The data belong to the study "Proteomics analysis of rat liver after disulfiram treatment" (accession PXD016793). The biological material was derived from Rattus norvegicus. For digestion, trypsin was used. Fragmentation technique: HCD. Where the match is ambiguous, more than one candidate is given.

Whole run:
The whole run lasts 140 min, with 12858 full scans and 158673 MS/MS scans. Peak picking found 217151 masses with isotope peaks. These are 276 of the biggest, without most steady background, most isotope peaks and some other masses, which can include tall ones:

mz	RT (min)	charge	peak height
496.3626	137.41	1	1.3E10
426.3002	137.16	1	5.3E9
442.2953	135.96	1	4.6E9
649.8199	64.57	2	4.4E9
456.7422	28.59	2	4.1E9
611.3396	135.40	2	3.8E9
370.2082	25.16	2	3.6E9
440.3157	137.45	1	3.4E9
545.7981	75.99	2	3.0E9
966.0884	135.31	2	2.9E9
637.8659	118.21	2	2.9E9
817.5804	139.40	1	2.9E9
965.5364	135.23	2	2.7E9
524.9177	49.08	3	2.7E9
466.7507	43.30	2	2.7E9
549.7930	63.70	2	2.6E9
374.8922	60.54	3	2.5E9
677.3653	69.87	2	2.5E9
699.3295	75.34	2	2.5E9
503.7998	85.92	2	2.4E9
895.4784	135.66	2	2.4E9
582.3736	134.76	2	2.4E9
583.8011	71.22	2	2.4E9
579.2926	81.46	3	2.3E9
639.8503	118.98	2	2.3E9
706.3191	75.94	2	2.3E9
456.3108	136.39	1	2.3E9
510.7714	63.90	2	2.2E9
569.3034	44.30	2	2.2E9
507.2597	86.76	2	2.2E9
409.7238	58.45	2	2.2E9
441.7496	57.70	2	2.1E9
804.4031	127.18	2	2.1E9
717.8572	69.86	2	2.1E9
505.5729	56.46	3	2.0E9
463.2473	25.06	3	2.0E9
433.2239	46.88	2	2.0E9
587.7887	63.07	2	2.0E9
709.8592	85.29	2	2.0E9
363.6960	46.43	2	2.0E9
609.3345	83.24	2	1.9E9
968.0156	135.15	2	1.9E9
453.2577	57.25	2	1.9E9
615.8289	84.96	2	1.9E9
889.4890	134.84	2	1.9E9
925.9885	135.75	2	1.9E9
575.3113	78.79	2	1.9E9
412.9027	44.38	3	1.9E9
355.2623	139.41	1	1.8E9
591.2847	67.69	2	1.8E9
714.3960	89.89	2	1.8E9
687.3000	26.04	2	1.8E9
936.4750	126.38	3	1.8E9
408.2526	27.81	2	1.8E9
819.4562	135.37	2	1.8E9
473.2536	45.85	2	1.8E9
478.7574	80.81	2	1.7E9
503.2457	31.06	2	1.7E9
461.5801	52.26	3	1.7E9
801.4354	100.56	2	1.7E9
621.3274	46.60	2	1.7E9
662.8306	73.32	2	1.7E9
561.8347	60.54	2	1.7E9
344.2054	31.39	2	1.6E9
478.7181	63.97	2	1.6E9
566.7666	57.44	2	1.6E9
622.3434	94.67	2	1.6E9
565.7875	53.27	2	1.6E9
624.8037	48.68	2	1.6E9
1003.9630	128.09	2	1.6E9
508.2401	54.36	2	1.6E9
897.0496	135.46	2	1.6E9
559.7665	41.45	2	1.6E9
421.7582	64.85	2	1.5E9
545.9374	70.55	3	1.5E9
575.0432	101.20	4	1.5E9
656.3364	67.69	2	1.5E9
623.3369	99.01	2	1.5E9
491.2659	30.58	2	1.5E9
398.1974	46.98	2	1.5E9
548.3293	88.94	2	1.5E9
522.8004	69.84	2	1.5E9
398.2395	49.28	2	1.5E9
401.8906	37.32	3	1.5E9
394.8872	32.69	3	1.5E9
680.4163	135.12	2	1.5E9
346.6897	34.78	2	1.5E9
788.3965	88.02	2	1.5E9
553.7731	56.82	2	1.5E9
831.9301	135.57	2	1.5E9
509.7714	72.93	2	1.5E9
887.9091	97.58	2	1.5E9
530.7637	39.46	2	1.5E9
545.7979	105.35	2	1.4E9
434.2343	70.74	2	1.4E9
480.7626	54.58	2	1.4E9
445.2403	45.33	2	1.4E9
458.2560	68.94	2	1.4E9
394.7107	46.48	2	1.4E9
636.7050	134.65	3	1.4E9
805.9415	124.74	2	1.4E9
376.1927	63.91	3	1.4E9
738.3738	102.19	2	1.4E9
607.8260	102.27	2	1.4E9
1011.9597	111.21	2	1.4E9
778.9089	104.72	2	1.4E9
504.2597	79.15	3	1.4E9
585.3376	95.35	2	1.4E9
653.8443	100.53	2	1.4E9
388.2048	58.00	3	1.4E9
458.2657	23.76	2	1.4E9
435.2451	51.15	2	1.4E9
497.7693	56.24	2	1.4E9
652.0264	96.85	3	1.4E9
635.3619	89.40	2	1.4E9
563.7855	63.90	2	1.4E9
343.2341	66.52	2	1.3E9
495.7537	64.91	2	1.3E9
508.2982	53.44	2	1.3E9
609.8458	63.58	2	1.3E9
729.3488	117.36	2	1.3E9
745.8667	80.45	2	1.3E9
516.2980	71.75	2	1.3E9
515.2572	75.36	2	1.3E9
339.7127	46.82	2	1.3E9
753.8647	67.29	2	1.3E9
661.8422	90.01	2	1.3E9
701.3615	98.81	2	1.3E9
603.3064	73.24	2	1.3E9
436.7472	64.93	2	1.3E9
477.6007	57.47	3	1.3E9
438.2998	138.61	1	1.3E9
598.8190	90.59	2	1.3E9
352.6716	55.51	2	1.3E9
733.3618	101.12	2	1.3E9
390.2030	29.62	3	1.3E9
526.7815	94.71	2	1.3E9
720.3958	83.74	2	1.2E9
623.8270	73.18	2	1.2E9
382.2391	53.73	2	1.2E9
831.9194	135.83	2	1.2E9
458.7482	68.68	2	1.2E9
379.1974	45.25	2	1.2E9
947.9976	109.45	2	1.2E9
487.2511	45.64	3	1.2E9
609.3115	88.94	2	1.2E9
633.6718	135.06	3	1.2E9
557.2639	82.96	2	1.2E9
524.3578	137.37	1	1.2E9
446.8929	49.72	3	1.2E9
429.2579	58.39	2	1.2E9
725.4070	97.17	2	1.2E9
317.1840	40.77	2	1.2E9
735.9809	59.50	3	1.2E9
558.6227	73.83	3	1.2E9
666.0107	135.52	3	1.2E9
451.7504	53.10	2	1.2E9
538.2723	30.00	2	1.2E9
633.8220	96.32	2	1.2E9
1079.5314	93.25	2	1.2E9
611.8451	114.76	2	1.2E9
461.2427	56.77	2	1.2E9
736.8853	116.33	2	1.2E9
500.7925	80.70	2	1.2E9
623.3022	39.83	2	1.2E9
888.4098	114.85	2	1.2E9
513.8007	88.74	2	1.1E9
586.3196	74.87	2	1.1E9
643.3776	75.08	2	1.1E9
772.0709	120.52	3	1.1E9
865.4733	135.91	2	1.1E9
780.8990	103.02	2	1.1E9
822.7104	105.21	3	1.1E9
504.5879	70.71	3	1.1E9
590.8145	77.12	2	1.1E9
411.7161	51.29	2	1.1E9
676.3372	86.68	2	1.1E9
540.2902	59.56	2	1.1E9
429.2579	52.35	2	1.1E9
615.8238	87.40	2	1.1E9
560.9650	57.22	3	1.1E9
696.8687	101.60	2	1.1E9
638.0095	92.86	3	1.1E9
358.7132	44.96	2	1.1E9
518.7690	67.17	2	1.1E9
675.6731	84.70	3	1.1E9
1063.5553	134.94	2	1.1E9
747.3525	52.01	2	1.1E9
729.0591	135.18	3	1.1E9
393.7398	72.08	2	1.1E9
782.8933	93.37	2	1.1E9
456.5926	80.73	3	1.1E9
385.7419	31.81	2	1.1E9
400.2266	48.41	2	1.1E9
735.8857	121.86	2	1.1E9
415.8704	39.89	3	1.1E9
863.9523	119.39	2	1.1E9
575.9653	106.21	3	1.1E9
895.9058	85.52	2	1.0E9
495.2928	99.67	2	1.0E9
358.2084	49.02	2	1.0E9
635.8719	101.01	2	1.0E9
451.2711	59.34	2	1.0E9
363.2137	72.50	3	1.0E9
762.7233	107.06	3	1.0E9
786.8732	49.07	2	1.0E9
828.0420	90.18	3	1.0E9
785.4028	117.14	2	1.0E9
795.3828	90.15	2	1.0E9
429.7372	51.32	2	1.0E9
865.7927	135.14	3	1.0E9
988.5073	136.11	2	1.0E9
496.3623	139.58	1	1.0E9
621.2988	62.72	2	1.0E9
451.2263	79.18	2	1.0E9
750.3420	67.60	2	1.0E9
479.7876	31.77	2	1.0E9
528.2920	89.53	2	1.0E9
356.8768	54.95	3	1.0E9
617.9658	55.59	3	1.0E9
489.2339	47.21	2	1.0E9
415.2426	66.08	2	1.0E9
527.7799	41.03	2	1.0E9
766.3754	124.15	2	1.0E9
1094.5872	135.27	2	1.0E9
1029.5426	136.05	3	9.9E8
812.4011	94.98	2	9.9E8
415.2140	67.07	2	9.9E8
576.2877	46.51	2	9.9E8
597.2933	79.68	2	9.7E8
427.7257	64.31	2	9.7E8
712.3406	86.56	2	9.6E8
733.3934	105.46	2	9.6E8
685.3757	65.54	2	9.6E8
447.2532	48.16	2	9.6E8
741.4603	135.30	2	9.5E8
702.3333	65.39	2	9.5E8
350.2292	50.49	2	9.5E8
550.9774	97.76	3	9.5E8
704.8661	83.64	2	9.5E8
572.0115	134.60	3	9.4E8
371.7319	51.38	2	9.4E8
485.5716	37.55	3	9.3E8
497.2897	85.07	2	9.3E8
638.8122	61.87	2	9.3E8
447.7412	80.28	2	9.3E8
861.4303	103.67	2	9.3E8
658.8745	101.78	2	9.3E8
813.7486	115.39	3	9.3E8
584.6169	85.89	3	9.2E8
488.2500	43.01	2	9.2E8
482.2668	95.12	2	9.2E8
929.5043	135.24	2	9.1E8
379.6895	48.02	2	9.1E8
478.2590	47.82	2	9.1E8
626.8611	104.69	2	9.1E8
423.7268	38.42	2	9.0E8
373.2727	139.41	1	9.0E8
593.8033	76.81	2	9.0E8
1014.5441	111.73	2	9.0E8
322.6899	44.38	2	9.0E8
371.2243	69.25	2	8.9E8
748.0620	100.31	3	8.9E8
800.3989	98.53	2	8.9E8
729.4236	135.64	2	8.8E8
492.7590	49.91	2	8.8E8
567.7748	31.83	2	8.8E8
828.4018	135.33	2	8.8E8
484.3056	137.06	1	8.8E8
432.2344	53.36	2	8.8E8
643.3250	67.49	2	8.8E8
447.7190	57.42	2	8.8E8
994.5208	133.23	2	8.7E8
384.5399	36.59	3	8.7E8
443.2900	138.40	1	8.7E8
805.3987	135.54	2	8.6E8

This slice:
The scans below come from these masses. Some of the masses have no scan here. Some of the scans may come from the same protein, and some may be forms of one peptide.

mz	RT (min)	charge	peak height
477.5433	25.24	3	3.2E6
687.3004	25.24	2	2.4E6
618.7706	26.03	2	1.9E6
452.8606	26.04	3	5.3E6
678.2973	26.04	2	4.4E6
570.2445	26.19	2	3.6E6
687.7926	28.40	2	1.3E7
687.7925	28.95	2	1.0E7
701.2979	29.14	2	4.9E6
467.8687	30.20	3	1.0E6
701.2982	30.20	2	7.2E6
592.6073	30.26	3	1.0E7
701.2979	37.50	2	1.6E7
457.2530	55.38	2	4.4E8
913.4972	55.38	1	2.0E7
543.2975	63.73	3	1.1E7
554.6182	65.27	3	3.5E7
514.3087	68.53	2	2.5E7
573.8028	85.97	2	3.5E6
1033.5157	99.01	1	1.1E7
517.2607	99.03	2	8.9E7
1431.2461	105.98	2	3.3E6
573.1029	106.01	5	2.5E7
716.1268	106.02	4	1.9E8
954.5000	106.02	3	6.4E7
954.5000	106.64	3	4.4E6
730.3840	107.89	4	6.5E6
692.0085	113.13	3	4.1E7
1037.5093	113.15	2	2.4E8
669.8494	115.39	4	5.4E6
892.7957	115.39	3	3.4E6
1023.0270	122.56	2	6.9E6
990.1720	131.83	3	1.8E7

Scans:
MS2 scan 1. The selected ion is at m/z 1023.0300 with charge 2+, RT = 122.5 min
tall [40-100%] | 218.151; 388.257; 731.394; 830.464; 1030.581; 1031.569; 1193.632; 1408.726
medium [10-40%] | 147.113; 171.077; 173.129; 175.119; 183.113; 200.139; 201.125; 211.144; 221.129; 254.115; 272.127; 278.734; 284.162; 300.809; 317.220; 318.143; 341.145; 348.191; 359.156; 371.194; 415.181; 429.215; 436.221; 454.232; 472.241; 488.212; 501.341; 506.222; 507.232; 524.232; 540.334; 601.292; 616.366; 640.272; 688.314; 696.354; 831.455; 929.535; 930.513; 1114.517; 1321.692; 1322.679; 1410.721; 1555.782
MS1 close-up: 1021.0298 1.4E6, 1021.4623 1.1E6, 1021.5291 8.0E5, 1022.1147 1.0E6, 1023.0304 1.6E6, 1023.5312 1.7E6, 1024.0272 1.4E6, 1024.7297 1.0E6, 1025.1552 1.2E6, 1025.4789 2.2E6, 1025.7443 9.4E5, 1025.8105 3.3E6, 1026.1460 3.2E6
Possible sequences:
1. ISTSTFSQYTVVDDIAVAK (prob. 99%)
Source protein: Alcohol dehydrogenase 1 (Adh1, P06757)
Explained peaks: 1408.726 (y13), 1193.632 (y11), 1030.581 (y10), 830.464 (y8), 388.257 (y4), 218.151 (y2), 731.394 (y7), 147.113 (y1), 1321.692 (y12), 929.535 (y9), 317.220 (y3), 201.125 (b2), 501.341 (y5), 284.162 (b3-H2O), 415.181 (int DDIA), 616.366 (y6), 371.194 (b4-H2O), 472.241 (b5-H2O), 183.113 (b2-H2O), 200.139 (y2-H2O), 696.354 (y13-NH3++), 173.129 (a2)

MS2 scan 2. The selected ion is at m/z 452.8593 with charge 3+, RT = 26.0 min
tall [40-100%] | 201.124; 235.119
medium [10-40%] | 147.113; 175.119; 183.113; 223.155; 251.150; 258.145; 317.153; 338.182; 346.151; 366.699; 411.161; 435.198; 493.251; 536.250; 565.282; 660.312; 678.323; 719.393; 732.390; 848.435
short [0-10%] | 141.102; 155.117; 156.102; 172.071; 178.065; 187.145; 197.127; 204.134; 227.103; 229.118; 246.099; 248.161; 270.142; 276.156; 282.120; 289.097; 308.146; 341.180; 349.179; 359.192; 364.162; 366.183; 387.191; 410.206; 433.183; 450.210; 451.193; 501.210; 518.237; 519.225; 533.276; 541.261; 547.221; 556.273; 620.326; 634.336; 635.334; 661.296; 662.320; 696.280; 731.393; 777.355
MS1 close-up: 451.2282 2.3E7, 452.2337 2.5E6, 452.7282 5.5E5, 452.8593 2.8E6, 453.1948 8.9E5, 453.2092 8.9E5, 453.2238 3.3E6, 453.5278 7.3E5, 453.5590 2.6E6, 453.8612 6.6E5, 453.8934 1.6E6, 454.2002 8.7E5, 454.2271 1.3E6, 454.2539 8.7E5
Possible sequences:
1. HPESN[Ammonia-loss]LC[Carbamidomethyl]C[Carbamidomethyl]QTK (prob. 45%)
2. HPESNLC[Carbamidomethyl]C[Carbamidomethyl]Q[Ammonia-loss]TK (prob. 20%)
Source protein: Alcohol dehydrogenase 1 (Adh1, P06757), if the peptide is right
Explained peaks for the leading candidate: 235.119 (b2), 536.250 (y4), 147.113 (y1), 346.151 (b3-H2O), 248.161 (y2), 451.193 (b4), 519.225 (y4-NH3), 364.162 (b3), 359.192 (y3-NH3), 518.237 (y4-H2O), 696.280 (y5), 433.183 (b4-H2O), 661.296 (b6)

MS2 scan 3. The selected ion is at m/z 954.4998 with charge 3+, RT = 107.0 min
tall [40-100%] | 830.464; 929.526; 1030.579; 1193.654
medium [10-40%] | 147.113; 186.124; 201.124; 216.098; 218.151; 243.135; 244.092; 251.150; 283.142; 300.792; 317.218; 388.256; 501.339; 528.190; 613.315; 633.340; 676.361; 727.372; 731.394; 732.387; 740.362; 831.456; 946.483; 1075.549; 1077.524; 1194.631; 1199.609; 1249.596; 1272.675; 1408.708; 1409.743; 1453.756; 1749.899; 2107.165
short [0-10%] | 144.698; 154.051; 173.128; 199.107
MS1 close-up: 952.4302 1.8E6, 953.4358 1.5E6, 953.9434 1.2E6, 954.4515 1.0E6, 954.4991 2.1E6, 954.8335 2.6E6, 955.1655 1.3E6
Relative to scan 1, the neutral mass is about 816.43 Da heavier. Recurring here: scan 1's y3, y4, y5, y7, y8, y9, y10 and y11.
Possible sequences:
1. GKPIHHFISTSTFSQYTVVDDIAVAK (prob. 90%)
Source protein: Alcohol dehydrogenase 1 (Adh1, P06757)
Explained peaks: 1030.579 (y10), 1193.654 (y11), 830.464 (y8), 929.526 (y9), 731.394 (y7), 218.151 (y2), 216.098 (int SQ), 388.256 (y4), 186.124 (b2), 147.113 (y1), 1453.756 (b13), 251.150 (int IH), 317.218 (y3), 501.339 (y5), 727.372 (b13++), 201.124 (y2-NH3)

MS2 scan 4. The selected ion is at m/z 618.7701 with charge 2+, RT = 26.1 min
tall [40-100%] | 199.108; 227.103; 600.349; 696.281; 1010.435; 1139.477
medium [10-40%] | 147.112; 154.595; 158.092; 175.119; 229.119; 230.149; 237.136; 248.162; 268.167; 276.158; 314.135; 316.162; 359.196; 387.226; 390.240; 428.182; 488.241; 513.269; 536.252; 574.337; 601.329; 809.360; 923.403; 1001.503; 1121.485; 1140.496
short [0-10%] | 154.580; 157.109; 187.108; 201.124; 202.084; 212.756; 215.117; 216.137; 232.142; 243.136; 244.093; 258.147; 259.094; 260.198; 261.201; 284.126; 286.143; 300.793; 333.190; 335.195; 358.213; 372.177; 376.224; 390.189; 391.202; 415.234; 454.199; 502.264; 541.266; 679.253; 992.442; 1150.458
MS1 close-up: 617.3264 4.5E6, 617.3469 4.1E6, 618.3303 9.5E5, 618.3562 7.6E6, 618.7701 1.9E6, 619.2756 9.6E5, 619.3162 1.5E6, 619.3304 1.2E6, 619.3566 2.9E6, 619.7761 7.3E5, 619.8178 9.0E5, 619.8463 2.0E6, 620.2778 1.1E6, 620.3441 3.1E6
Possible sequences:
1. PESNLC[Carbamidomethyl]C[Carbamidomethyl]QTK (prob. 99%)
Source protein: Alcohol dehydrogenase 1 (Adh1, P06757)
Explained peaks: 1010.435 (y8), 199.108 (a2), 227.103 (b2), 1139.477 (y9), 696.281 (y5), 230.149 (y2-H2O), 147.112 (y1), 536.252 (y4), 809.360 (y6), 359.196 (y3-NH3), 923.403 (y7), 314.135 (b3), 248.162 (y2), 428.182 (b4), 513.269 (a5), 1121.485 (y9-H2O), 376.224 (y3), 541.266 (b5), 679.253 (y5-NH3), 202.084 (int SN), 286.143 (a3), 358.213 (y3-H2O), 992.442 (y8-H2O)

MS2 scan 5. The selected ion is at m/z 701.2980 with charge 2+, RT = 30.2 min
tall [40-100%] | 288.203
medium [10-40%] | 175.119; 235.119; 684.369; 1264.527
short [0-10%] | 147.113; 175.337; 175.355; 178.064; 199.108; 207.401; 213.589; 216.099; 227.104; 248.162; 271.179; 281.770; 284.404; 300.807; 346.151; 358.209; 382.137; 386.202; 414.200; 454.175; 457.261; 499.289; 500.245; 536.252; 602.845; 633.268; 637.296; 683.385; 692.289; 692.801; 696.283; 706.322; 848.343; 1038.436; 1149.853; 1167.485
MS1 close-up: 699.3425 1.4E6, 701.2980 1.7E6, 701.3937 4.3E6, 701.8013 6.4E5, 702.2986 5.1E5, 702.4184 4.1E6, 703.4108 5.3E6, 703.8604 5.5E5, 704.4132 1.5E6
Compared with scan 4, the neutral mass is about 165.06 Da heavier. Recurring here: scan 4's y1, y2, y4 and y5. Moved by the same mass: scan 4's b5 to 706.322 (b6 here).
Possible sequences:
1. HPES[Formyl]NLC[Carbamidomethyl]C[Carbamidomethyl]QTK (prob. 85%)
Source protein: Alcohol dehydrogenase 1 (Adh1, P06757)
Explained peaks: 235.119 (b2), 1264.527 (y10), 692.289 (prec-H2O++), 1038.436 (y8), 248.162 (y2), 1167.485 (y9), 346.151 (b3-H2O), 696.283 (y5), 147.113 (y1), 536.252 (y4), 848.343 (b7-H2O), 358.209 (y3-H2O), 706.322 (b6)

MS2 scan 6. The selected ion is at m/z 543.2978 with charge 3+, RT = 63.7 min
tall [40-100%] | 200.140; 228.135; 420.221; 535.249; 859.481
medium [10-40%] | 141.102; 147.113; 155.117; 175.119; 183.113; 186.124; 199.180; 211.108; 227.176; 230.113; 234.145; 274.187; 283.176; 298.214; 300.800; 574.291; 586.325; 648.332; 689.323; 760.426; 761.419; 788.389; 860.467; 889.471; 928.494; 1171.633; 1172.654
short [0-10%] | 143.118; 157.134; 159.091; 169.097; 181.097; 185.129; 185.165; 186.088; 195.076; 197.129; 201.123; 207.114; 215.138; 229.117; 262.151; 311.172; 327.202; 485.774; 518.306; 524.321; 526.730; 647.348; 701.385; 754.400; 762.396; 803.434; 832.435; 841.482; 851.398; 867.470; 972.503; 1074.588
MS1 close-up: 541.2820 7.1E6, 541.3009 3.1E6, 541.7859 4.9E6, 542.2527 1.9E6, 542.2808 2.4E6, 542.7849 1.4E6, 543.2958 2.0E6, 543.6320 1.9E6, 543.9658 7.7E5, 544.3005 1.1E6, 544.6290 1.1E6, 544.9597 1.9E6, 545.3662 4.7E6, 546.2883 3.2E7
Possible sequences:
1. NLTQPK[Carbamidomethyl]GALLDGTSR (prob. 75%)
Source protein: Alcohol dehydrogenase 1 (Adh1, P06757), if the peptide is right
Explained peaks: 200.140 (a2), 228.135 (b2), 420.221 (y4), 535.249 (y5), 889.471 (y9), 227.176 (int LL), 199.180 (int LL-CO), 175.119 (y1), 648.332 (y6), 230.113 (int TQ), 586.325 (y11++), 211.108 (b2-NH3), 761.419 (y7), 298.214 (int ALL), 283.176 (int PK[Carbamidomethyl]), 201.123 (int LD-CO), 185.129 (int AL), 215.138 (int LT), 311.172 (b3-H2O), 197.129 (int LT-H2O), 1074.588 (y10), 157.134 (int AL-CO), 229.117 (int LD), 524.321 (int PK[Carbamidomethyl]GAL), 262.151 (y2), 867.470 (b8)

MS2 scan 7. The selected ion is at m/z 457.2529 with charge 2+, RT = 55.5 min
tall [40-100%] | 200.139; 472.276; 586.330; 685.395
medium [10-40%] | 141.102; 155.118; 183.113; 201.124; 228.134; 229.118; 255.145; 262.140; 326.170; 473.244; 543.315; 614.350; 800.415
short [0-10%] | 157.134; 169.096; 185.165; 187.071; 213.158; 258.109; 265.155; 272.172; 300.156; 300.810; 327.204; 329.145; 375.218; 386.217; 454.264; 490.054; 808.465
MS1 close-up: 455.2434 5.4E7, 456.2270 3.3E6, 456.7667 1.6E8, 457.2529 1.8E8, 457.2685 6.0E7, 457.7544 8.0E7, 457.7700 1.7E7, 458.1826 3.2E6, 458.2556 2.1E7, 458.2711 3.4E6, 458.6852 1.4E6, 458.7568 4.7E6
Possible sequences:
1. IDAAAPLDK (prob. 99%)
Source protein: Alcohol dehydrogenase 1 (Adh1, P06757)
Explained peaks: 472.276 (y4), 229.118 (b2), 800.415 (y8), 201.124 (a2), 326.170 (int PLD), 543.315 (y5), 262.140 (y2), 141.102 (int AP-CO), 614.350 (y6), 258.109 (int DAA), 300.156 (b3), 329.145 (int DAAA), 187.071 (int DA), 454.264 (y4-H2O), 169.096 (int AP)

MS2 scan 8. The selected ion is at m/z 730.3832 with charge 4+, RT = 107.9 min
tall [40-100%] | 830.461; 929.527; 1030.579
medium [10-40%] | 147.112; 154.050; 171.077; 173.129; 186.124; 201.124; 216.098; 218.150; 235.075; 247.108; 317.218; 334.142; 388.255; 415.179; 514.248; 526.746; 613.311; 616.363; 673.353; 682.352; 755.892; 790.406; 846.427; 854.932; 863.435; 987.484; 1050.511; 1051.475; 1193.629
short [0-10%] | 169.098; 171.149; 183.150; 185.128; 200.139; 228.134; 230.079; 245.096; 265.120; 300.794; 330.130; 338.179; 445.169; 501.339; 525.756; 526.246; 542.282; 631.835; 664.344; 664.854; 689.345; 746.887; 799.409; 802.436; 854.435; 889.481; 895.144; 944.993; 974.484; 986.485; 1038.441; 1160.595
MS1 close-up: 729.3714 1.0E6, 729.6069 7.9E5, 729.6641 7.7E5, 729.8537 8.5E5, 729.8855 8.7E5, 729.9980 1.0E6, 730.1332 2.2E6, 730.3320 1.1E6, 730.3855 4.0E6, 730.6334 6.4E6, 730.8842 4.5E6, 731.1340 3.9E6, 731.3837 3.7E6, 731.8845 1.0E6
Possible sequences:
1. GKPIHH[Carbamidomethyl]FISTSTFSQYTVVDDIAVAK (prob. 35%)
2. GKPIH[Carbamidomethyl]HFISTSTFSQYTVVDDIAVAK (prob. 35%)
Source protein: Alcohol dehydrogenase 1 (Adh1, P06757), if the peptide is right
Explained peaks for the leading candidate: 830.461 (y8), 1030.579 (y10), 929.527 (y9), 218.150 (y2), 186.124 (b2), 863.435 (b15++), 388.255 (y4), 790.406 (b14-H2O++), 616.363 (y6), 216.098 (int SQ), 755.892 (b13++), 415.179 (int DDIA), 673.353 (b12-H2O++), 147.112 (y1), 317.218 (y3), 1193.629 (y11), 201.124 (y2-NH3), 247.108 (int YT-H2O), 854.932 (b15-NH3++), 682.352 (b12++), 501.339 (y5), 854.435 (b15-H2O++), 799.409 (b14++), 185.128 (int IA), 986.485 (b17-H2O++), 330.130 (int VDD), 200.139 (y2-H2O), 265.120 (int YT), 746.887 (b13-H2O++), 802.436 (int PIHH[Carbamidomethyl]FI), 542.282 (int PIHH[Carbamidomethyl]), 169.098 (b2-NH3), 631.835 (b11++)

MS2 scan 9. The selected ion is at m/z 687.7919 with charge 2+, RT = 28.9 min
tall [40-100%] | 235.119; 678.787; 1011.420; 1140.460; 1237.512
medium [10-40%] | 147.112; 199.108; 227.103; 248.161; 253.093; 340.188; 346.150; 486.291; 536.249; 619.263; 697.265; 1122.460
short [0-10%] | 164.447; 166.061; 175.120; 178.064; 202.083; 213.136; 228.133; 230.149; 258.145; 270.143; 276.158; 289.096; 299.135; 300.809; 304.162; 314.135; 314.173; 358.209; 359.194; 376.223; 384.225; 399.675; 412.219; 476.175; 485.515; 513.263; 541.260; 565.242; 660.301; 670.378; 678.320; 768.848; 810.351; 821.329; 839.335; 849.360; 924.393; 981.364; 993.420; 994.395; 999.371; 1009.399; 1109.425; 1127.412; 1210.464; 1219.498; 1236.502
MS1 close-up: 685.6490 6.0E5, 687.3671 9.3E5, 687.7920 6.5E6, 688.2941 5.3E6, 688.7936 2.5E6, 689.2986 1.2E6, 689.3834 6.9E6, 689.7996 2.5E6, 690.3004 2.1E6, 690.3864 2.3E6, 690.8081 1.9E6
Possible sequences:
1. HPESNLC[Carbamidomethyl]C[Carbamidomethyl]Q[Deamidated]TK (prob. 40%)
2. HPESN[Deamidated]LC[Carbamidomethyl]C[Carbamidomethyl]QTK (prob. 20%)
Source protein: Alcohol dehydrogenase 1 (Adh1, P06757), if the peptide is right
Explained peaks for the leading candidate: 235.119 (b2), 1237.512 (y10), 678.787 (prec-H2O++), 1011.420 (y8), 1140.460 (y9), 346.150 (b3-H2O), 248.161 (y2), 227.103 (int PE), 199.108 (int PE-CO), 147.112 (y1), 1122.460 (y9-H2O), 697.265 (y5), 619.263 (y10++), 821.329 (b7-NH3), 678.320 (b6), 1109.425 (b9-H2O), 810.351 (y6), 541.260 (int PESNL), 230.149 (y2-H2O), 202.083 (int SN), 1219.498 (y10-H2O), 924.393 (y7), 314.135 (int PES), 1210.464 (b10-H2O), 660.301 (b6-H2O), 1127.412 (b9), 981.364 (b8-NH3), 994.395 (y8-NH3), 565.242 (b5), 993.420 (y8-H2O), 359.194 (y3-H2O), 228.133 (int NL)

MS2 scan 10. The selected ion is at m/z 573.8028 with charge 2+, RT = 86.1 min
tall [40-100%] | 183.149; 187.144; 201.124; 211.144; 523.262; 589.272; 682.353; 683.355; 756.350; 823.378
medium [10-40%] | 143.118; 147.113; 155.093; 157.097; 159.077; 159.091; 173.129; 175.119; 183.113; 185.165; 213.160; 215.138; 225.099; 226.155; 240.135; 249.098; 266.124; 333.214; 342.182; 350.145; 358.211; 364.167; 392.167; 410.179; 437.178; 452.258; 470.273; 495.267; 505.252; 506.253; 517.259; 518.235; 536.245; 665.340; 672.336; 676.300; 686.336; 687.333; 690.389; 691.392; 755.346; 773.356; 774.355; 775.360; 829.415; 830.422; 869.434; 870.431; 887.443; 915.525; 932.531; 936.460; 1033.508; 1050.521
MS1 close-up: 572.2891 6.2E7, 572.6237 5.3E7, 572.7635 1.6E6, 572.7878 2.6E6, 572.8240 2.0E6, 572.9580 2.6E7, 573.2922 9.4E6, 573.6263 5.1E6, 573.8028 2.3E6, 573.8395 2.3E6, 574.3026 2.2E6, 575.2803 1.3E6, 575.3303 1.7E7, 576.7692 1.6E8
Possible sequences:
1. IPLFSPQC[Carbamidomethyl]GK (prob. 99%)
Source protein: Alcohol dehydrogenase 1 (Adh1, P06757)
Explained peaks: 823.378 (y7), 183.149 (a2), 211.144 (b2), 589.272 (y5), 676.300 (y6), 147.113 (y1), 936.460 (y8), 1033.508 (y9), 517.259 (y9++), 364.167 (y3), 358.211 (int PLF)

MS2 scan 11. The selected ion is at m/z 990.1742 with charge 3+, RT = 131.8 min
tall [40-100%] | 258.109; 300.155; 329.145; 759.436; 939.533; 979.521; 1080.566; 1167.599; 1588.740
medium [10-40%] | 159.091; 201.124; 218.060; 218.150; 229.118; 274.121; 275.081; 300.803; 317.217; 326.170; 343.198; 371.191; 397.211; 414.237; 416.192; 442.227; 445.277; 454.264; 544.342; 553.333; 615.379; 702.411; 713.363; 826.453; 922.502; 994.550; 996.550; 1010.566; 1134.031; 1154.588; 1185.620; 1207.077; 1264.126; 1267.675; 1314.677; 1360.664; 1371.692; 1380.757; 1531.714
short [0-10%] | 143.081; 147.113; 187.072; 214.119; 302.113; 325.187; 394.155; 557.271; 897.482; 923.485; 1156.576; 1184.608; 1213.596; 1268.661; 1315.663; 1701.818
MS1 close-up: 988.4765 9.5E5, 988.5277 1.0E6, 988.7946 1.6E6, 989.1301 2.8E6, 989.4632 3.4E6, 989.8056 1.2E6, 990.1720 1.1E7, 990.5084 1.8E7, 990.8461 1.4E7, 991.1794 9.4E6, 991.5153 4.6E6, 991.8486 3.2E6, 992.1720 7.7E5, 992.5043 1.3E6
Possible sequences:
1. IDAAAPLDKVC[Carbamidomethyl]LIGC[Carbamidomethyl]GFSTGYGSAVQVAK (prob. 90%)
Source protein: Alcohol dehydrogenase 1 (Adh1, P06757)
Explained peaks: 329.145 (int DAAA), 979.521 (y10), 1167.599 (y12), 258.109 (int DAA), 300.155 (b3), 1588.740 (y16), 759.436 (y8), 1080.566 (y11), 229.118 (b2), 371.191 (b4), 1207.077 (y23-NH3++), 1371.692 (y14), 445.277 (y4), 922.502 (y9), 442.227 (b5), 218.150 (y2), 1264.126 (y24++), 1380.757 (b13), 1267.675 (b12), 326.170 (int PLD), 397.211 (int APLD), 1154.588 (b11), 454.264 (int PLDK), 414.237 (a5), 544.342 (y5), 317.217 (y3), 1314.677 (y13), 713.363 (int PLDKVC[Carbamidomethyl]), 1531.714 (y15), 615.379 (y6), 1134.031 (b22++), 343.198 (y7-NH3++), 218.060 (int GC[Carbamidomethyl]), 275.081 (int GC[Carbamidomethyl]G), 994.550 (b10), 274.121 (int C[Carbamidomethyl]L), 702.411 (y7), 553.333 (int PLDKV), 201.124 (a2), 187.072 (int DA), 1701.818 (y17), 147.113 (y1), 214.119 (int AAA), 143.081 (int AA)

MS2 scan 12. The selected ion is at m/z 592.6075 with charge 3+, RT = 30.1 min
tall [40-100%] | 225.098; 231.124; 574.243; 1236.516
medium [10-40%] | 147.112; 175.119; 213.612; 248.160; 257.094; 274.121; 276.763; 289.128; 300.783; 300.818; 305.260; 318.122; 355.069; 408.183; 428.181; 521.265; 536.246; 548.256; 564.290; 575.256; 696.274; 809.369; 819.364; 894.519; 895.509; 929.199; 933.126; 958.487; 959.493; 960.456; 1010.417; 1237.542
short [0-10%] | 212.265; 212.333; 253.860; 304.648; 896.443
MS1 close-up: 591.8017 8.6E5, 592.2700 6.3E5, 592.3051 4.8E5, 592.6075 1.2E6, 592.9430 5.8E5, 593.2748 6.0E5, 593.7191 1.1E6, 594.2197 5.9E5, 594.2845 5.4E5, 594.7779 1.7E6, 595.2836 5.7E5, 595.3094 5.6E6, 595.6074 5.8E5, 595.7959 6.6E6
Possible sequences:
1. IC[Carbamidomethyl]KHPESNLC[Carbamidomethyl]C[Carbamidomethyl]QTK selected as M+1 (prob. 99%)
Source protein: Alcohol dehydrogenase 1 (Adh1, P06757)
Explained peaks: 1236.516 (y10), 696.274 (y5), 147.112 (y1), 274.121 (b2), 521.265 (b4-H2O), 536.246 (y4), 809.369 (y6), 248.160 (y2)

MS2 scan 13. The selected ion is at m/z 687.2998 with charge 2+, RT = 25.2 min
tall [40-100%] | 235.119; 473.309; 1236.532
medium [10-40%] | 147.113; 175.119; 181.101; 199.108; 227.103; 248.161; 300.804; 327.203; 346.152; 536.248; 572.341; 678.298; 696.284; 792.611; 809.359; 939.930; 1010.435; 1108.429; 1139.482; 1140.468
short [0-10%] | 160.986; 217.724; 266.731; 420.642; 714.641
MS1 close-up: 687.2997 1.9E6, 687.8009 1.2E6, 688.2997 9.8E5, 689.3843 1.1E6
Against scan 5, the neutral mass is about 28.00 Da lighter. The peaks in common include that scan's b2, y1, y2, y4 and y5. Moved by the same mass: scan 5's y8 to 1010.435, y9 to 1139.482, y10 to 1236.532.
Possible sequences:
1. HPESNLC[Carbamidomethyl]C[Carbamidomethyl]QTK (prob. 99%)
Source protein: Alcohol dehydrogenase 1 (Adh1, P06757)
Explained peaks: 235.119 (b2), 1236.532 (y10), 1139.482 (y9), 1010.435 (y8), 248.161 (y2), 199.108 (int PE-CO), 147.113 (y1), 346.152 (b3-H2O), 696.284 (y5), 678.298 (prec-H2O++), 536.248 (y4), 1108.429 (b9-H2O), 227.103 (int PE), 809.359 (y6)

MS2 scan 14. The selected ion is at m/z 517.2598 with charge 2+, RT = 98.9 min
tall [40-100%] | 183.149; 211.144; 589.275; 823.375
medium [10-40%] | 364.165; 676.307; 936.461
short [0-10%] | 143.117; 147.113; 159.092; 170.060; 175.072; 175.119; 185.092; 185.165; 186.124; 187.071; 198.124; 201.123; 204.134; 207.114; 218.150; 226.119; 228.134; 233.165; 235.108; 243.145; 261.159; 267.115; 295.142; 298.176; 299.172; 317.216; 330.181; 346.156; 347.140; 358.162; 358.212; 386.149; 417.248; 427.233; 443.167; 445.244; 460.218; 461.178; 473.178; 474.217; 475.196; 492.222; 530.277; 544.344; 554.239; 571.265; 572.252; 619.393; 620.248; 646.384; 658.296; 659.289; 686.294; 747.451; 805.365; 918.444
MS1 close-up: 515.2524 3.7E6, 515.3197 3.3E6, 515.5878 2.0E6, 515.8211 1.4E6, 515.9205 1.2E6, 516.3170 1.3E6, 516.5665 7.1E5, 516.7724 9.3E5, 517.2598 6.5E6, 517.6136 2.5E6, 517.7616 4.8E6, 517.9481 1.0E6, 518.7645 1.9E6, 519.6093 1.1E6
Relative to scan 10, the neutral mass is about 113.09 Da lighter. The peaks in common include scan 10's y1, y3, y5, y6, y7 and y8.
Possible sequences:
1. PLFSPQC[Carbamidomethyl]GK (prob. 99%)
Source protein: Alcohol dehydrogenase 1 (Adh1, P06757)
Explained peaks: 183.149 (a2), 589.275 (y5), 823.375 (y7), 211.144 (b2), 676.307 (y6), 364.165 (y3), 936.461 (y8), 226.119 (int PQ), 386.149 (int PQC[Carbamidomethyl]), 147.113 (y1), 358.212 (b3), 475.196 (y4-NH3), 204.134 (y2), 492.222 (y4), 805.365 (y7-H2O), 233.165 (int LF-CO), 658.296 (y6-H2O), 295.142 (y5++), 572.252 (y5-NH3), 445.244 (b4), 346.156 (y3-H2O), 235.108 (int FS), 443.167 (int PQC[Carbamidomethyl]G), 473.178 (int SPQC[Carbamidomethyl]), 186.124 (y2-H2O), 207.114 (int FS-CO), 261.159 (int LF), 347.140 (y3-NH3), 427.233 (b4-H2O), 185.092 (int SP), 918.444 (y8-H2O), 417.248 (a4), 460.218 (y8-NH3++), 198.124 (int PQ-CO)

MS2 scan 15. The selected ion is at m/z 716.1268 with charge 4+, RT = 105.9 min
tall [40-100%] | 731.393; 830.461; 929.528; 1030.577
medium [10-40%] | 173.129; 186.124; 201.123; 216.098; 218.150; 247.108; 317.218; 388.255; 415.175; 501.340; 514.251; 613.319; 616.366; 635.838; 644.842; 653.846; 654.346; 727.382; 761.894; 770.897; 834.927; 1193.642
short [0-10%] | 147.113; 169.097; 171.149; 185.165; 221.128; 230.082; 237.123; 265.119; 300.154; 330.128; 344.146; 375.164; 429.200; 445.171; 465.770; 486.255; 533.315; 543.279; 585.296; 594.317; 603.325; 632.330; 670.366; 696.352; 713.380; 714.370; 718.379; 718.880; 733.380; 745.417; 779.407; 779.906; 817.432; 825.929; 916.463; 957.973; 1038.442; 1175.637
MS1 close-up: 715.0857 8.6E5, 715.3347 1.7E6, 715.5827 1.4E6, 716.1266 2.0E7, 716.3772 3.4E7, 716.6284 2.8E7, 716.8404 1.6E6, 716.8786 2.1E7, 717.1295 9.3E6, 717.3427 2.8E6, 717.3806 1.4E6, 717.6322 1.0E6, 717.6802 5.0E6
Same neutral mass as scan 3, in a different charge state. Recurring here: scan 3's y3, y4, y5, y7, y8, y9, y10 and y11.
Possible sequences:
1. GKPIHHFISTSTFSQYTVVDDIAVAK (prob. 99%)
Source protein: Alcohol dehydrogenase 1 (Adh1, P06757)
Explained peaks: 830.461 (y8), 731.393 (y7), 1030.577 (y10), 929.528 (y9), 186.124 (b2), 834.927 (b15++), 218.150 (y2), 644.842 (b12-H2O++), 388.255 (y4), 616.366 (y6), 317.218 (y3), 216.098 (int SQ), 1193.642 (y11), 727.382 (b13++), 247.108 (int YT-H2O), 501.340 (y5), 654.346 (b12++ 13C), 653.846 (b12++), 201.123 (y2-NH3), 761.894 (b14-H2O++), 770.897 (b14++), 745.417 (int PIHHFI), 825.929 (b15-H2O++), 718.880 (b13-H2O++ 13C), 957.973 (b17-H2O++), 147.113 (y1), 718.379 (b13-H2O++), 265.119 (int YT), 632.330 (int PIHHF), 237.123 (int YT-CO), 916.463 (b16++), 330.128 (int VDD), 169.097 (b2-NH3), 344.146 (int DDI), 1175.637 (y11-H2O), 300.154 (int DIA), 714.370 (y7-NH3), 696.352 (y13-NH3++), 713.380 (y7-H2O), 533.315 (b5), 465.770 (b8++), 429.200 (int VVDD), 603.325 (b11++), 594.317 (b11-H2O++)

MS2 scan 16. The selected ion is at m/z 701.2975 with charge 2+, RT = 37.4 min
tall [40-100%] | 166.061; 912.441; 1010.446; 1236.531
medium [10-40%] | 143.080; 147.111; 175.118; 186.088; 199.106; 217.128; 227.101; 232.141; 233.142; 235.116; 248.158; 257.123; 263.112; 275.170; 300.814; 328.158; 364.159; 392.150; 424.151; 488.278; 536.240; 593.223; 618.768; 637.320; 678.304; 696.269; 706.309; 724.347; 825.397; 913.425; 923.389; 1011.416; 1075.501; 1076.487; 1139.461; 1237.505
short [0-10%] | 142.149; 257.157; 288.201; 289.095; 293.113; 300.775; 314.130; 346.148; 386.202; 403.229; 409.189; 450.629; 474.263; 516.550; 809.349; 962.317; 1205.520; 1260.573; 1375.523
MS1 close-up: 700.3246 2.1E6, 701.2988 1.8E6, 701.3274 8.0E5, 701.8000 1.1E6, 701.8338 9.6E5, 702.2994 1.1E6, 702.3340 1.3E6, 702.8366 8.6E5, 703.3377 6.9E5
Same precursor as scan 5, but 7 min later. A modification may sit on another residue here, which would move the fragments between the two sites. The peaks in common include that scan's b6, y1, y2, y4 and y5.
Possible sequences:
1. [Formyl]-HPESNLC[Carbamidomethyl]C[Carbamidomethyl]QTK (prob. 90%)
Source protein: Alcohol dehydrogenase 1 (Adh1, P06757)
Explained peaks: 166.061 (b1), 1236.531 (y10), 1010.446 (y8), 147.111 (y1), 199.106 (int PE-CO), 227.101 (int PE), 248.158 (y2), 235.116 (a2), 696.269 (y5), 536.240 (y4), 1139.461 (y9), 392.150 (b3), 263.112 (b2), 618.768 (y10++), 923.389 (y7), 706.309 (b6), 593.223 (b5), 364.159 (a3), 809.349 (y6), 314.130 (int PES), 289.095 (int C[Carbamidomethyl]Q)

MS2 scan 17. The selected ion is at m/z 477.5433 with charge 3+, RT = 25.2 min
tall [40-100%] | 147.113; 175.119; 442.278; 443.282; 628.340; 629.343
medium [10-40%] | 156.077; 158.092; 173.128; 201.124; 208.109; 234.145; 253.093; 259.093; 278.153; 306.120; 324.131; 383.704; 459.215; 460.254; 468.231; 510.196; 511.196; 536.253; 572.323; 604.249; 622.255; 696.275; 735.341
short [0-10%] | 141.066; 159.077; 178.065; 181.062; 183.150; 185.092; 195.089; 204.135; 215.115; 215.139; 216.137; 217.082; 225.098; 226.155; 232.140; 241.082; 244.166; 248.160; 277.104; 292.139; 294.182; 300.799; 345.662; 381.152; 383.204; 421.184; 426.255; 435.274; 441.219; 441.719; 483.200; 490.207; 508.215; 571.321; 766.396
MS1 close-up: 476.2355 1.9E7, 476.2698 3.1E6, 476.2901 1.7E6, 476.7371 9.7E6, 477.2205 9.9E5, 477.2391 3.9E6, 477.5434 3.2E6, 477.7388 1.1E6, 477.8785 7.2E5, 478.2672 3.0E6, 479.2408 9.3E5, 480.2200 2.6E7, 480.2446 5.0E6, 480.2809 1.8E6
Compared with scan 13, the neutral mass is about 57.02 Da heavier. Recurring here: scan 13's y1, y2, y4 and y5. Moved by the same mass: scan 13's b2 to 292.139.
Possible sequences:
1. H[Carbamidomethyl]PESNLC[Carbamidomethyl]C[Carbamidomethyl]QTK (prob. 55%)
2. [Carbamidomethyl]-HPESNLC[Carbamidomethyl]C[Carbamidomethyl]QTK (prob. 35%)
Source protein: Alcohol dehydrogenase 1 (Adh1, P06757)
Explained peaks for the leading candidate: 147.113 (y1), 622.255 (b5), 696.275 (y5), 536.253 (y4), 735.341 (b6), 604.249 (b5-H2O), 248.160 (y2), 292.139 (b2), 421.184 (b3), 490.207 (b4-H2O), 508.215 (b4)

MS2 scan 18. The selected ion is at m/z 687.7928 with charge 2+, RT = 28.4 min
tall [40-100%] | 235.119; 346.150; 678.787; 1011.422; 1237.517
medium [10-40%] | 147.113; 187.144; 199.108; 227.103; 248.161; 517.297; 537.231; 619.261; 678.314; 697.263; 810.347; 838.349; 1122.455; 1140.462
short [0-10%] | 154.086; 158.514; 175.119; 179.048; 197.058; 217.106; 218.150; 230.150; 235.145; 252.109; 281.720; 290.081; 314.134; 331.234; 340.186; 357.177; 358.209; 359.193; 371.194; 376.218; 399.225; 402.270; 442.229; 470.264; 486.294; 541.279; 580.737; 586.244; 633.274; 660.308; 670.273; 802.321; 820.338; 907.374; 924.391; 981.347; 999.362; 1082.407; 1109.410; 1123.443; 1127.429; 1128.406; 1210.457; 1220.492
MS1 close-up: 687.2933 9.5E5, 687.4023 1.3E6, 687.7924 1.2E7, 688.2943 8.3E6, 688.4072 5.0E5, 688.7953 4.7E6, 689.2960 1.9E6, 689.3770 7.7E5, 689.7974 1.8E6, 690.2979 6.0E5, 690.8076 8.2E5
Relative to scan 13, this peptide measures about 0.99 Da heavier. The peaks in common include scan 13's b2, y1 and y2. Shifted by that mass: that scan's y4 to 537.231, y5 to 697.263, y6 to 810.347, y8 to 1011.422, y9 to 1140.462.
Possible sequences:
1. HPESNLC[Carbamidomethyl]C[Carbamidomethyl]Q[Deamidated]TK (prob. 99%)
Source protein: Alcohol dehydrogenase 1 (Adh1, P06757)
Explained peaks: 235.119 (b2), 1237.517 (y10), 1011.422 (y8), 346.150 (b3-H2O), 678.787 (prec-H2O++), 1140.462 (y9), 248.161 (y2), 147.113 (y1), 199.108 (int PE-CO), 697.263 (y5), 227.103 (int PE), 619.261 (y10++), 810.347 (y6), 537.231 (y4), 678.314 (b6), 1122.455 (y9-H2O), 838.349 (b7), 230.150 (y2-H2O), 1109.410 (b9-H2O), 359.193 (y3-H2O), 924.391 (y7), 660.308 (b6-H2O), 820.338 (b7-H2O), 1123.443 (y9-NH3), 981.347 (b8-NH3), 1127.429 (b9), 314.134 (int PES), 1210.457 (b10-H2O), 290.081 (int C[Carbamidomethyl]Q[Deamidated]), 1220.492 (y10-NH3), 217.106 (b2-H2O)

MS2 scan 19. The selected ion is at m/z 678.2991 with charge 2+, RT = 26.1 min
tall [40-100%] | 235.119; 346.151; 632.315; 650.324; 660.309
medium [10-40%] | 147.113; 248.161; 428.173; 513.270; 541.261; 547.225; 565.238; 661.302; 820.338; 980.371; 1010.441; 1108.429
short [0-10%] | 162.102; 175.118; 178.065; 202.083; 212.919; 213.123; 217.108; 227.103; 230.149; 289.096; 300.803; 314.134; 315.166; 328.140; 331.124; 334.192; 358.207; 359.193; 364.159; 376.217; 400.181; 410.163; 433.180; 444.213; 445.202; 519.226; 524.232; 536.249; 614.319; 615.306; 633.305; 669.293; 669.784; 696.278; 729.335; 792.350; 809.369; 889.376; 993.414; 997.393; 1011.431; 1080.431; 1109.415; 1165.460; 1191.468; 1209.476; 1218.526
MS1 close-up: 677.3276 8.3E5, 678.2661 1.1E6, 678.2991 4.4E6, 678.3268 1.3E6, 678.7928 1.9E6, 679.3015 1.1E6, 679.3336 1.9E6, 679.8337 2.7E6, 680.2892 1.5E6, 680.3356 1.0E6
Relative to scan 13, the neutral mass is about 18.00 Da lighter. Shared peaks include that scan's b2, y1, y2, y4, y5, y6 and y8. Shifted by that mass: that scan's y10 to 1218.526.
Possible sequences:
1. HPE[Dehydrated]SNLC[Carbamidomethyl]C[Carbamidomethyl]QTK (prob. 90%)
Source protein: Alcohol dehydrogenase 1 (Adh1, P06757)
Explained peaks: 346.151 (b3), 235.119 (b2), 660.309 (b6), 632.315 (a6), 547.225 (b5), 820.338 (b7), 248.161 (y2), 1010.441 (y8), 1108.429 (b9), 147.113 (y1), 980.371 (b8), 669.784 (prec-NH3++), 1209.476 (b10), 230.149 (y2-H2O), 289.096 (int C[Carbamidomethyl]Q), 993.414 (y8-NH3), 519.226 (y4-NH3), 359.193 (y3-NH3), 536.249 (y4), 1191.468 (b10-H2O), 328.140 (b3-H2O), 217.108 (b2-H2O), 1080.431 (a9), 669.293 (prec-H2O++), 315.166 (int SNL), 1218.526 (y10), 410.163 (int PE[Dehydrated]SN), 376.217 (y3), 792.350 (a7), 696.278 (y5), 202.083 (int SN), 809.369 (y6), 433.180 (b4), 358.207 (y3-H2O)

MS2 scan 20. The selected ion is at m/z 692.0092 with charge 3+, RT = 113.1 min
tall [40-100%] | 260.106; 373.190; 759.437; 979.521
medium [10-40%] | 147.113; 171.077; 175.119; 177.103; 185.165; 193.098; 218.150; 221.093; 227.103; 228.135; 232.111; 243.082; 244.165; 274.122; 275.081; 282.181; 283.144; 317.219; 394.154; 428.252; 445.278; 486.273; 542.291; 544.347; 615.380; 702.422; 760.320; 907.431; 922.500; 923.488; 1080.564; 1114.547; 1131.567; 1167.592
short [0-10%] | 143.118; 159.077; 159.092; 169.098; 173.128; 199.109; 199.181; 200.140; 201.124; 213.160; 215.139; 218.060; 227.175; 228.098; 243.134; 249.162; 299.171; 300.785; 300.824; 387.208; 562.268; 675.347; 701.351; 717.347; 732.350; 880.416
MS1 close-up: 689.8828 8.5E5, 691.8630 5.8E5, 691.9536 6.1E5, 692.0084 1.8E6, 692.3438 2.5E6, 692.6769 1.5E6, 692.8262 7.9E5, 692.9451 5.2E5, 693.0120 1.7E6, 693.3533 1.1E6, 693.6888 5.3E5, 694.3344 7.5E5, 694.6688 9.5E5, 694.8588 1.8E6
Against scan 11, this peptide measures about 894.50 Da lighter. Recurring here: scan 11's y5, y6, y7, y8, y9, y10, y11 and y12. Moved by the same mass: scan 11's b12 to 373.190 (b3 here), b13 to 486.273 (b4 here).
Possible sequences:
1. VC[Carbamidomethyl]LIGC[Carbamidomethyl]GFSTGYGSAVQVAK (prob. 99%)
Source protein: Alcohol dehydrogenase 1 (Adh1, P06757)
Explained peaks: 759.437 (y8), 260.106 (b2), 373.190 (b3), 979.521 (y10), 922.500 (y9), 147.113 (y1), 702.422 (y7), 218.150 (y2), 544.347 (y5), 445.278 (y4), 193.098 (int GY-CO), 1167.592 (y12), 317.219 (y3), 228.135 (int VQ), 274.122 (int C[Carbamidomethyl]L), 1080.564 (y11), 615.380 (y6), 486.273 (b4), 232.111 (a2), 275.081 (int GC[Carbamidomethyl]G), 428.252 (y4-NH3), 907.431 (b8), 221.093 (int GY), 218.060 (int GC[Carbamidomethyl]), 201.124 (y2-NH3), 200.140 (y2-H2O), 199.181 (int LI-CO), 159.077 (int TG), 387.208 (int C[Carbamidomethyl]LI), 227.175 (int LI), 299.171 (int AVQ)

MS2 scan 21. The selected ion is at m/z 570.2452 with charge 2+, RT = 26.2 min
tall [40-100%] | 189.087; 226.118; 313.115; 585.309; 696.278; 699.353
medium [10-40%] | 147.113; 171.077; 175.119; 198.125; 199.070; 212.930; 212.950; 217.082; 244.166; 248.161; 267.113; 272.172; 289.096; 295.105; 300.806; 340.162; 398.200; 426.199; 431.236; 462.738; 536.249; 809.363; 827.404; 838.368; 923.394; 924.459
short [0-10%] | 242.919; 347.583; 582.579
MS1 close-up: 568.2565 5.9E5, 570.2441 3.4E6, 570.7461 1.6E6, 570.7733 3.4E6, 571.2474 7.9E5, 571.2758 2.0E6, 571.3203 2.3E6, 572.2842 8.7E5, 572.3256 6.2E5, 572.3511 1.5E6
Compared with scan 4, the neutral mass is about 97.05 Da lighter. Shared peaks include scan 4's y1, y2, y4, y5 and y6. Shifted by that mass: scan 4's b3 to 217.082 (b2 here).
Possible sequences:
1. ESNLC[Carbamidomethyl]C[Carbamidomethyl]QTK (prob. 99%)
Source protein: Alcohol dehydrogenase 1 (Adh1, P06757)
Explained peaks: 696.278 (y5), 313.115 (b3-H2O), 189.087 (a2), 536.249 (y4), 147.113 (y1), 199.070 (b2-H2O), 248.161 (y2), 809.363 (y6), 217.082 (b2), 426.199 (b4-H2O)

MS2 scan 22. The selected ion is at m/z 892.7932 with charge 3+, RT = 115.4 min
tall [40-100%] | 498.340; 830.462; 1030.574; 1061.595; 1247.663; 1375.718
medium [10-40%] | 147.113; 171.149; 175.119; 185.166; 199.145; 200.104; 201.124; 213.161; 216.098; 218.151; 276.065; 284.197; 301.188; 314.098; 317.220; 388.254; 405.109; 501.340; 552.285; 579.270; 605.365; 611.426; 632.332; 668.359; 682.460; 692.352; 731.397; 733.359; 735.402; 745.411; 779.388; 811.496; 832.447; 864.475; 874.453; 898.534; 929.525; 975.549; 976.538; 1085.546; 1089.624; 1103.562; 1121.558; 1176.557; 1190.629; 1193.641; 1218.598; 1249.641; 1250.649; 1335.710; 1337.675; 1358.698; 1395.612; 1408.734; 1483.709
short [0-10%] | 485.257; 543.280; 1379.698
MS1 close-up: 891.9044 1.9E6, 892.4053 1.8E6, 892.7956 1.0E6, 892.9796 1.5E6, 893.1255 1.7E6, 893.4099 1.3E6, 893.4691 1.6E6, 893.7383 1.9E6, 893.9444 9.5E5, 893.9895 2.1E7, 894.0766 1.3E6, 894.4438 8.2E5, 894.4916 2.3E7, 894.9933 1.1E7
Compared with scan 3, this peptide measures about 185.12 Da lighter. The peaks in common include that scan's y3, y4, y5, y7, y8, y9, y10 and y11.
Possible sequences:
1. PIHHFISTSTFSQYTVVDDIAVAK (prob. 99%)
Source protein: Alcohol dehydrogenase 1 (Adh1, P06757)
Explained peaks: 1030.574 (y10), 830.462 (y8), 929.525 (y9), 1193.641 (y11), 745.411 (b6), 731.397 (y7), 147.113 (y1), 1250.649 (b11-H2O), 1337.675 (b12-H2O), 1103.562 (b10-H2O), 501.340 (y5), 388.254 (y4), 218.151 (y2), 552.285 (b10-H2O++), 1121.558 (b10), 317.220 (y3), 632.332 (b5), 733.359 (b13-H2O++), 832.447 (b7), 201.124 (y2-NH3), 1483.709 (b13), 284.197 (int IAV), 1408.734 (y13), 485.257 (b4)

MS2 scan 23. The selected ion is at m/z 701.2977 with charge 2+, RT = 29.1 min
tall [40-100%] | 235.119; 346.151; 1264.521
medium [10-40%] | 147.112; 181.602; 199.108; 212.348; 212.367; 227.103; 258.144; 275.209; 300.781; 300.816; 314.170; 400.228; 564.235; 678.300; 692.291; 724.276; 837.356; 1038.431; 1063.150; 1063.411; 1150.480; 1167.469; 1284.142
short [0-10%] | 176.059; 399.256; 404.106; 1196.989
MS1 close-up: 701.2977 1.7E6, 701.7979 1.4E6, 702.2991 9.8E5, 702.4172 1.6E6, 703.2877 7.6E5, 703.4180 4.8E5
Same precursor as scan 5. A modification may sit on another residue here, which would move the fragments between the two sites. Recurring here: that scan's b2, y1, y8, y9 and y10.
Possible sequences:
1. HPESNLC[Carbamidomethyl]C[Carbamidomethyl]QT[Formyl]K (prob. 90%)
Source protein: Alcohol dehydrogenase 1 (Adh1, P06757)
Explained peaks: 235.119 (b2), 1264.521 (y10), 346.151 (b3-H2O), 1038.431 (y8), 692.291 (prec-H2O++), 1167.469 (y9), 724.276 (y5), 199.108 (int PE-CO), 227.103 (int PE), 258.144 (y2-H2O), 564.235 (y4), 147.112 (y1), 837.356 (y6)

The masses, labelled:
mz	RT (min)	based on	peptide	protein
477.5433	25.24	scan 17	H[Carbamidomethyl]PESNLC[Carbamidomethyl]C[Carbamidomethyl]QTK (site uncertain)	Adh1
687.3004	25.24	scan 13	HPESNLC[Carbamidomethyl]C[Carbamidomethyl]QTK	Adh1
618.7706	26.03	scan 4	PESNLC[Carbamidomethyl]C[Carbamidomethyl]QTK	Adh1
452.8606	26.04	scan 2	HPESN[Ammonia-loss]LC[Carbamidomethyl]C[Carbamidomethyl]QTK (only a guess)	Adh1, if the peptide is right
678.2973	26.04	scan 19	HPE[Dehydrated]SNLC[Carbamidomethyl]C[Carbamidomethyl]QTK	Adh1
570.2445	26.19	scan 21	ESNLC[Carbamidomethyl]C[Carbamidomethyl]QTK	Adh1
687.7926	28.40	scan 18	HPESNLC[Carbamidomethyl]C[Carbamidomethyl]Q[Deamidated]TK	Adh1
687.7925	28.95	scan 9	HPESNLC[Carbamidomethyl]C[Carbamidomethyl]Q[Deamidated]TK (only a guess)	Adh1, if the peptide is right
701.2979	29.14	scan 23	HPESNLC[Carbamidomethyl]C[Carbamidomethyl]QT[Formyl]K	Adh1
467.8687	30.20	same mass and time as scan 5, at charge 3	HPES[Formyl]NLC[Carbamidomethyl]C[Carbamidomethyl]QTK	Adh1
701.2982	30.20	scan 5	HPES[Formyl]NLC[Carbamidomethyl]C[Carbamidomethyl]QTK	Adh1
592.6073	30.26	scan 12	IC[Carbamidomethyl]KHPESNLC[Carbamidomethyl]C[Carbamidomethyl]QTK selected as M+1	Adh1
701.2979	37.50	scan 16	[Formyl]-HPESNLC[Carbamidomethyl]C[Carbamidomethyl]QTK	Adh1
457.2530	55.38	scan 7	IDAAAPLDK	Adh1
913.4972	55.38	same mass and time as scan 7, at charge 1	IDAAAPLDK	Adh1
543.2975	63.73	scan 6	NLTQPK[Carbamidomethyl]GALLDGTSR (uncertain)	Adh1, if the peptide is right
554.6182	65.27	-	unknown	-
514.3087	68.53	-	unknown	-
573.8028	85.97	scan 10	IPLFSPQC[Carbamidomethyl]GK	Adh1
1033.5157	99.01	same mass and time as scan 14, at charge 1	PLFSPQC[Carbamidomethyl]GK	Adh1
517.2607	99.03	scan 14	PLFSPQC[Carbamidomethyl]GK	Adh1
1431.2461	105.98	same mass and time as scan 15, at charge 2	GKPIHHFISTSTFSQYTVVDDIAVAK	Adh1
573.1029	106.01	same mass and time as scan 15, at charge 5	GKPIHHFISTSTFSQYTVVDDIAVAK	Adh1
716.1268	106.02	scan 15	GKPIHHFISTSTFSQYTVVDDIAVAK	Adh1
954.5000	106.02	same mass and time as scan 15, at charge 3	GKPIHHFISTSTFSQYTVVDDIAVAK	Adh1
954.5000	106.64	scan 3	GKPIHHFISTSTFSQYTVVDDIAVAK	Adh1
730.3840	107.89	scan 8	GKPIHH[Carbamidomethyl]FISTSTFSQYTVVDDIAVAK (only a guess)	Adh1, if the peptide is right
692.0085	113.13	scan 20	VC[Carbamidomethyl]LIGC[Carbamidomethyl]GFSTGYGSAVQVAK	Adh1
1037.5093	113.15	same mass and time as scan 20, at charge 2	VC[Carbamidomethyl]LIGC[Carbamidomethyl]GFSTGYGSAVQVAK	Adh1
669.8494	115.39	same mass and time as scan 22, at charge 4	PIHHFISTSTFSQYTVVDDIAVAK	Adh1
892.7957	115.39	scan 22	PIHHFISTSTFSQYTVVDDIAVAK	Adh1
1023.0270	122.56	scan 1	ISTSTFSQYTVVDDIAVAK	Adh1
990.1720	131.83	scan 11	IDAAAPLDKVC[Carbamidomethyl]LIGC[Carbamidomethyl]GFSTGYGSAVQVAK	Adh1

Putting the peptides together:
- Scans 1, 3, 4, 5, 7, 10, 11, 12, 13, 14, 15, 16, 17, 18, 19, 20, 21, 22 and 23: 12 peptides of Alcohol dehydrogenase 1 (Adh1, P06757). These scans cover residues 91-100, 103-116 and 136-190 of its 376 residues. Scans 2, 6, 8 and 9 may belong here too.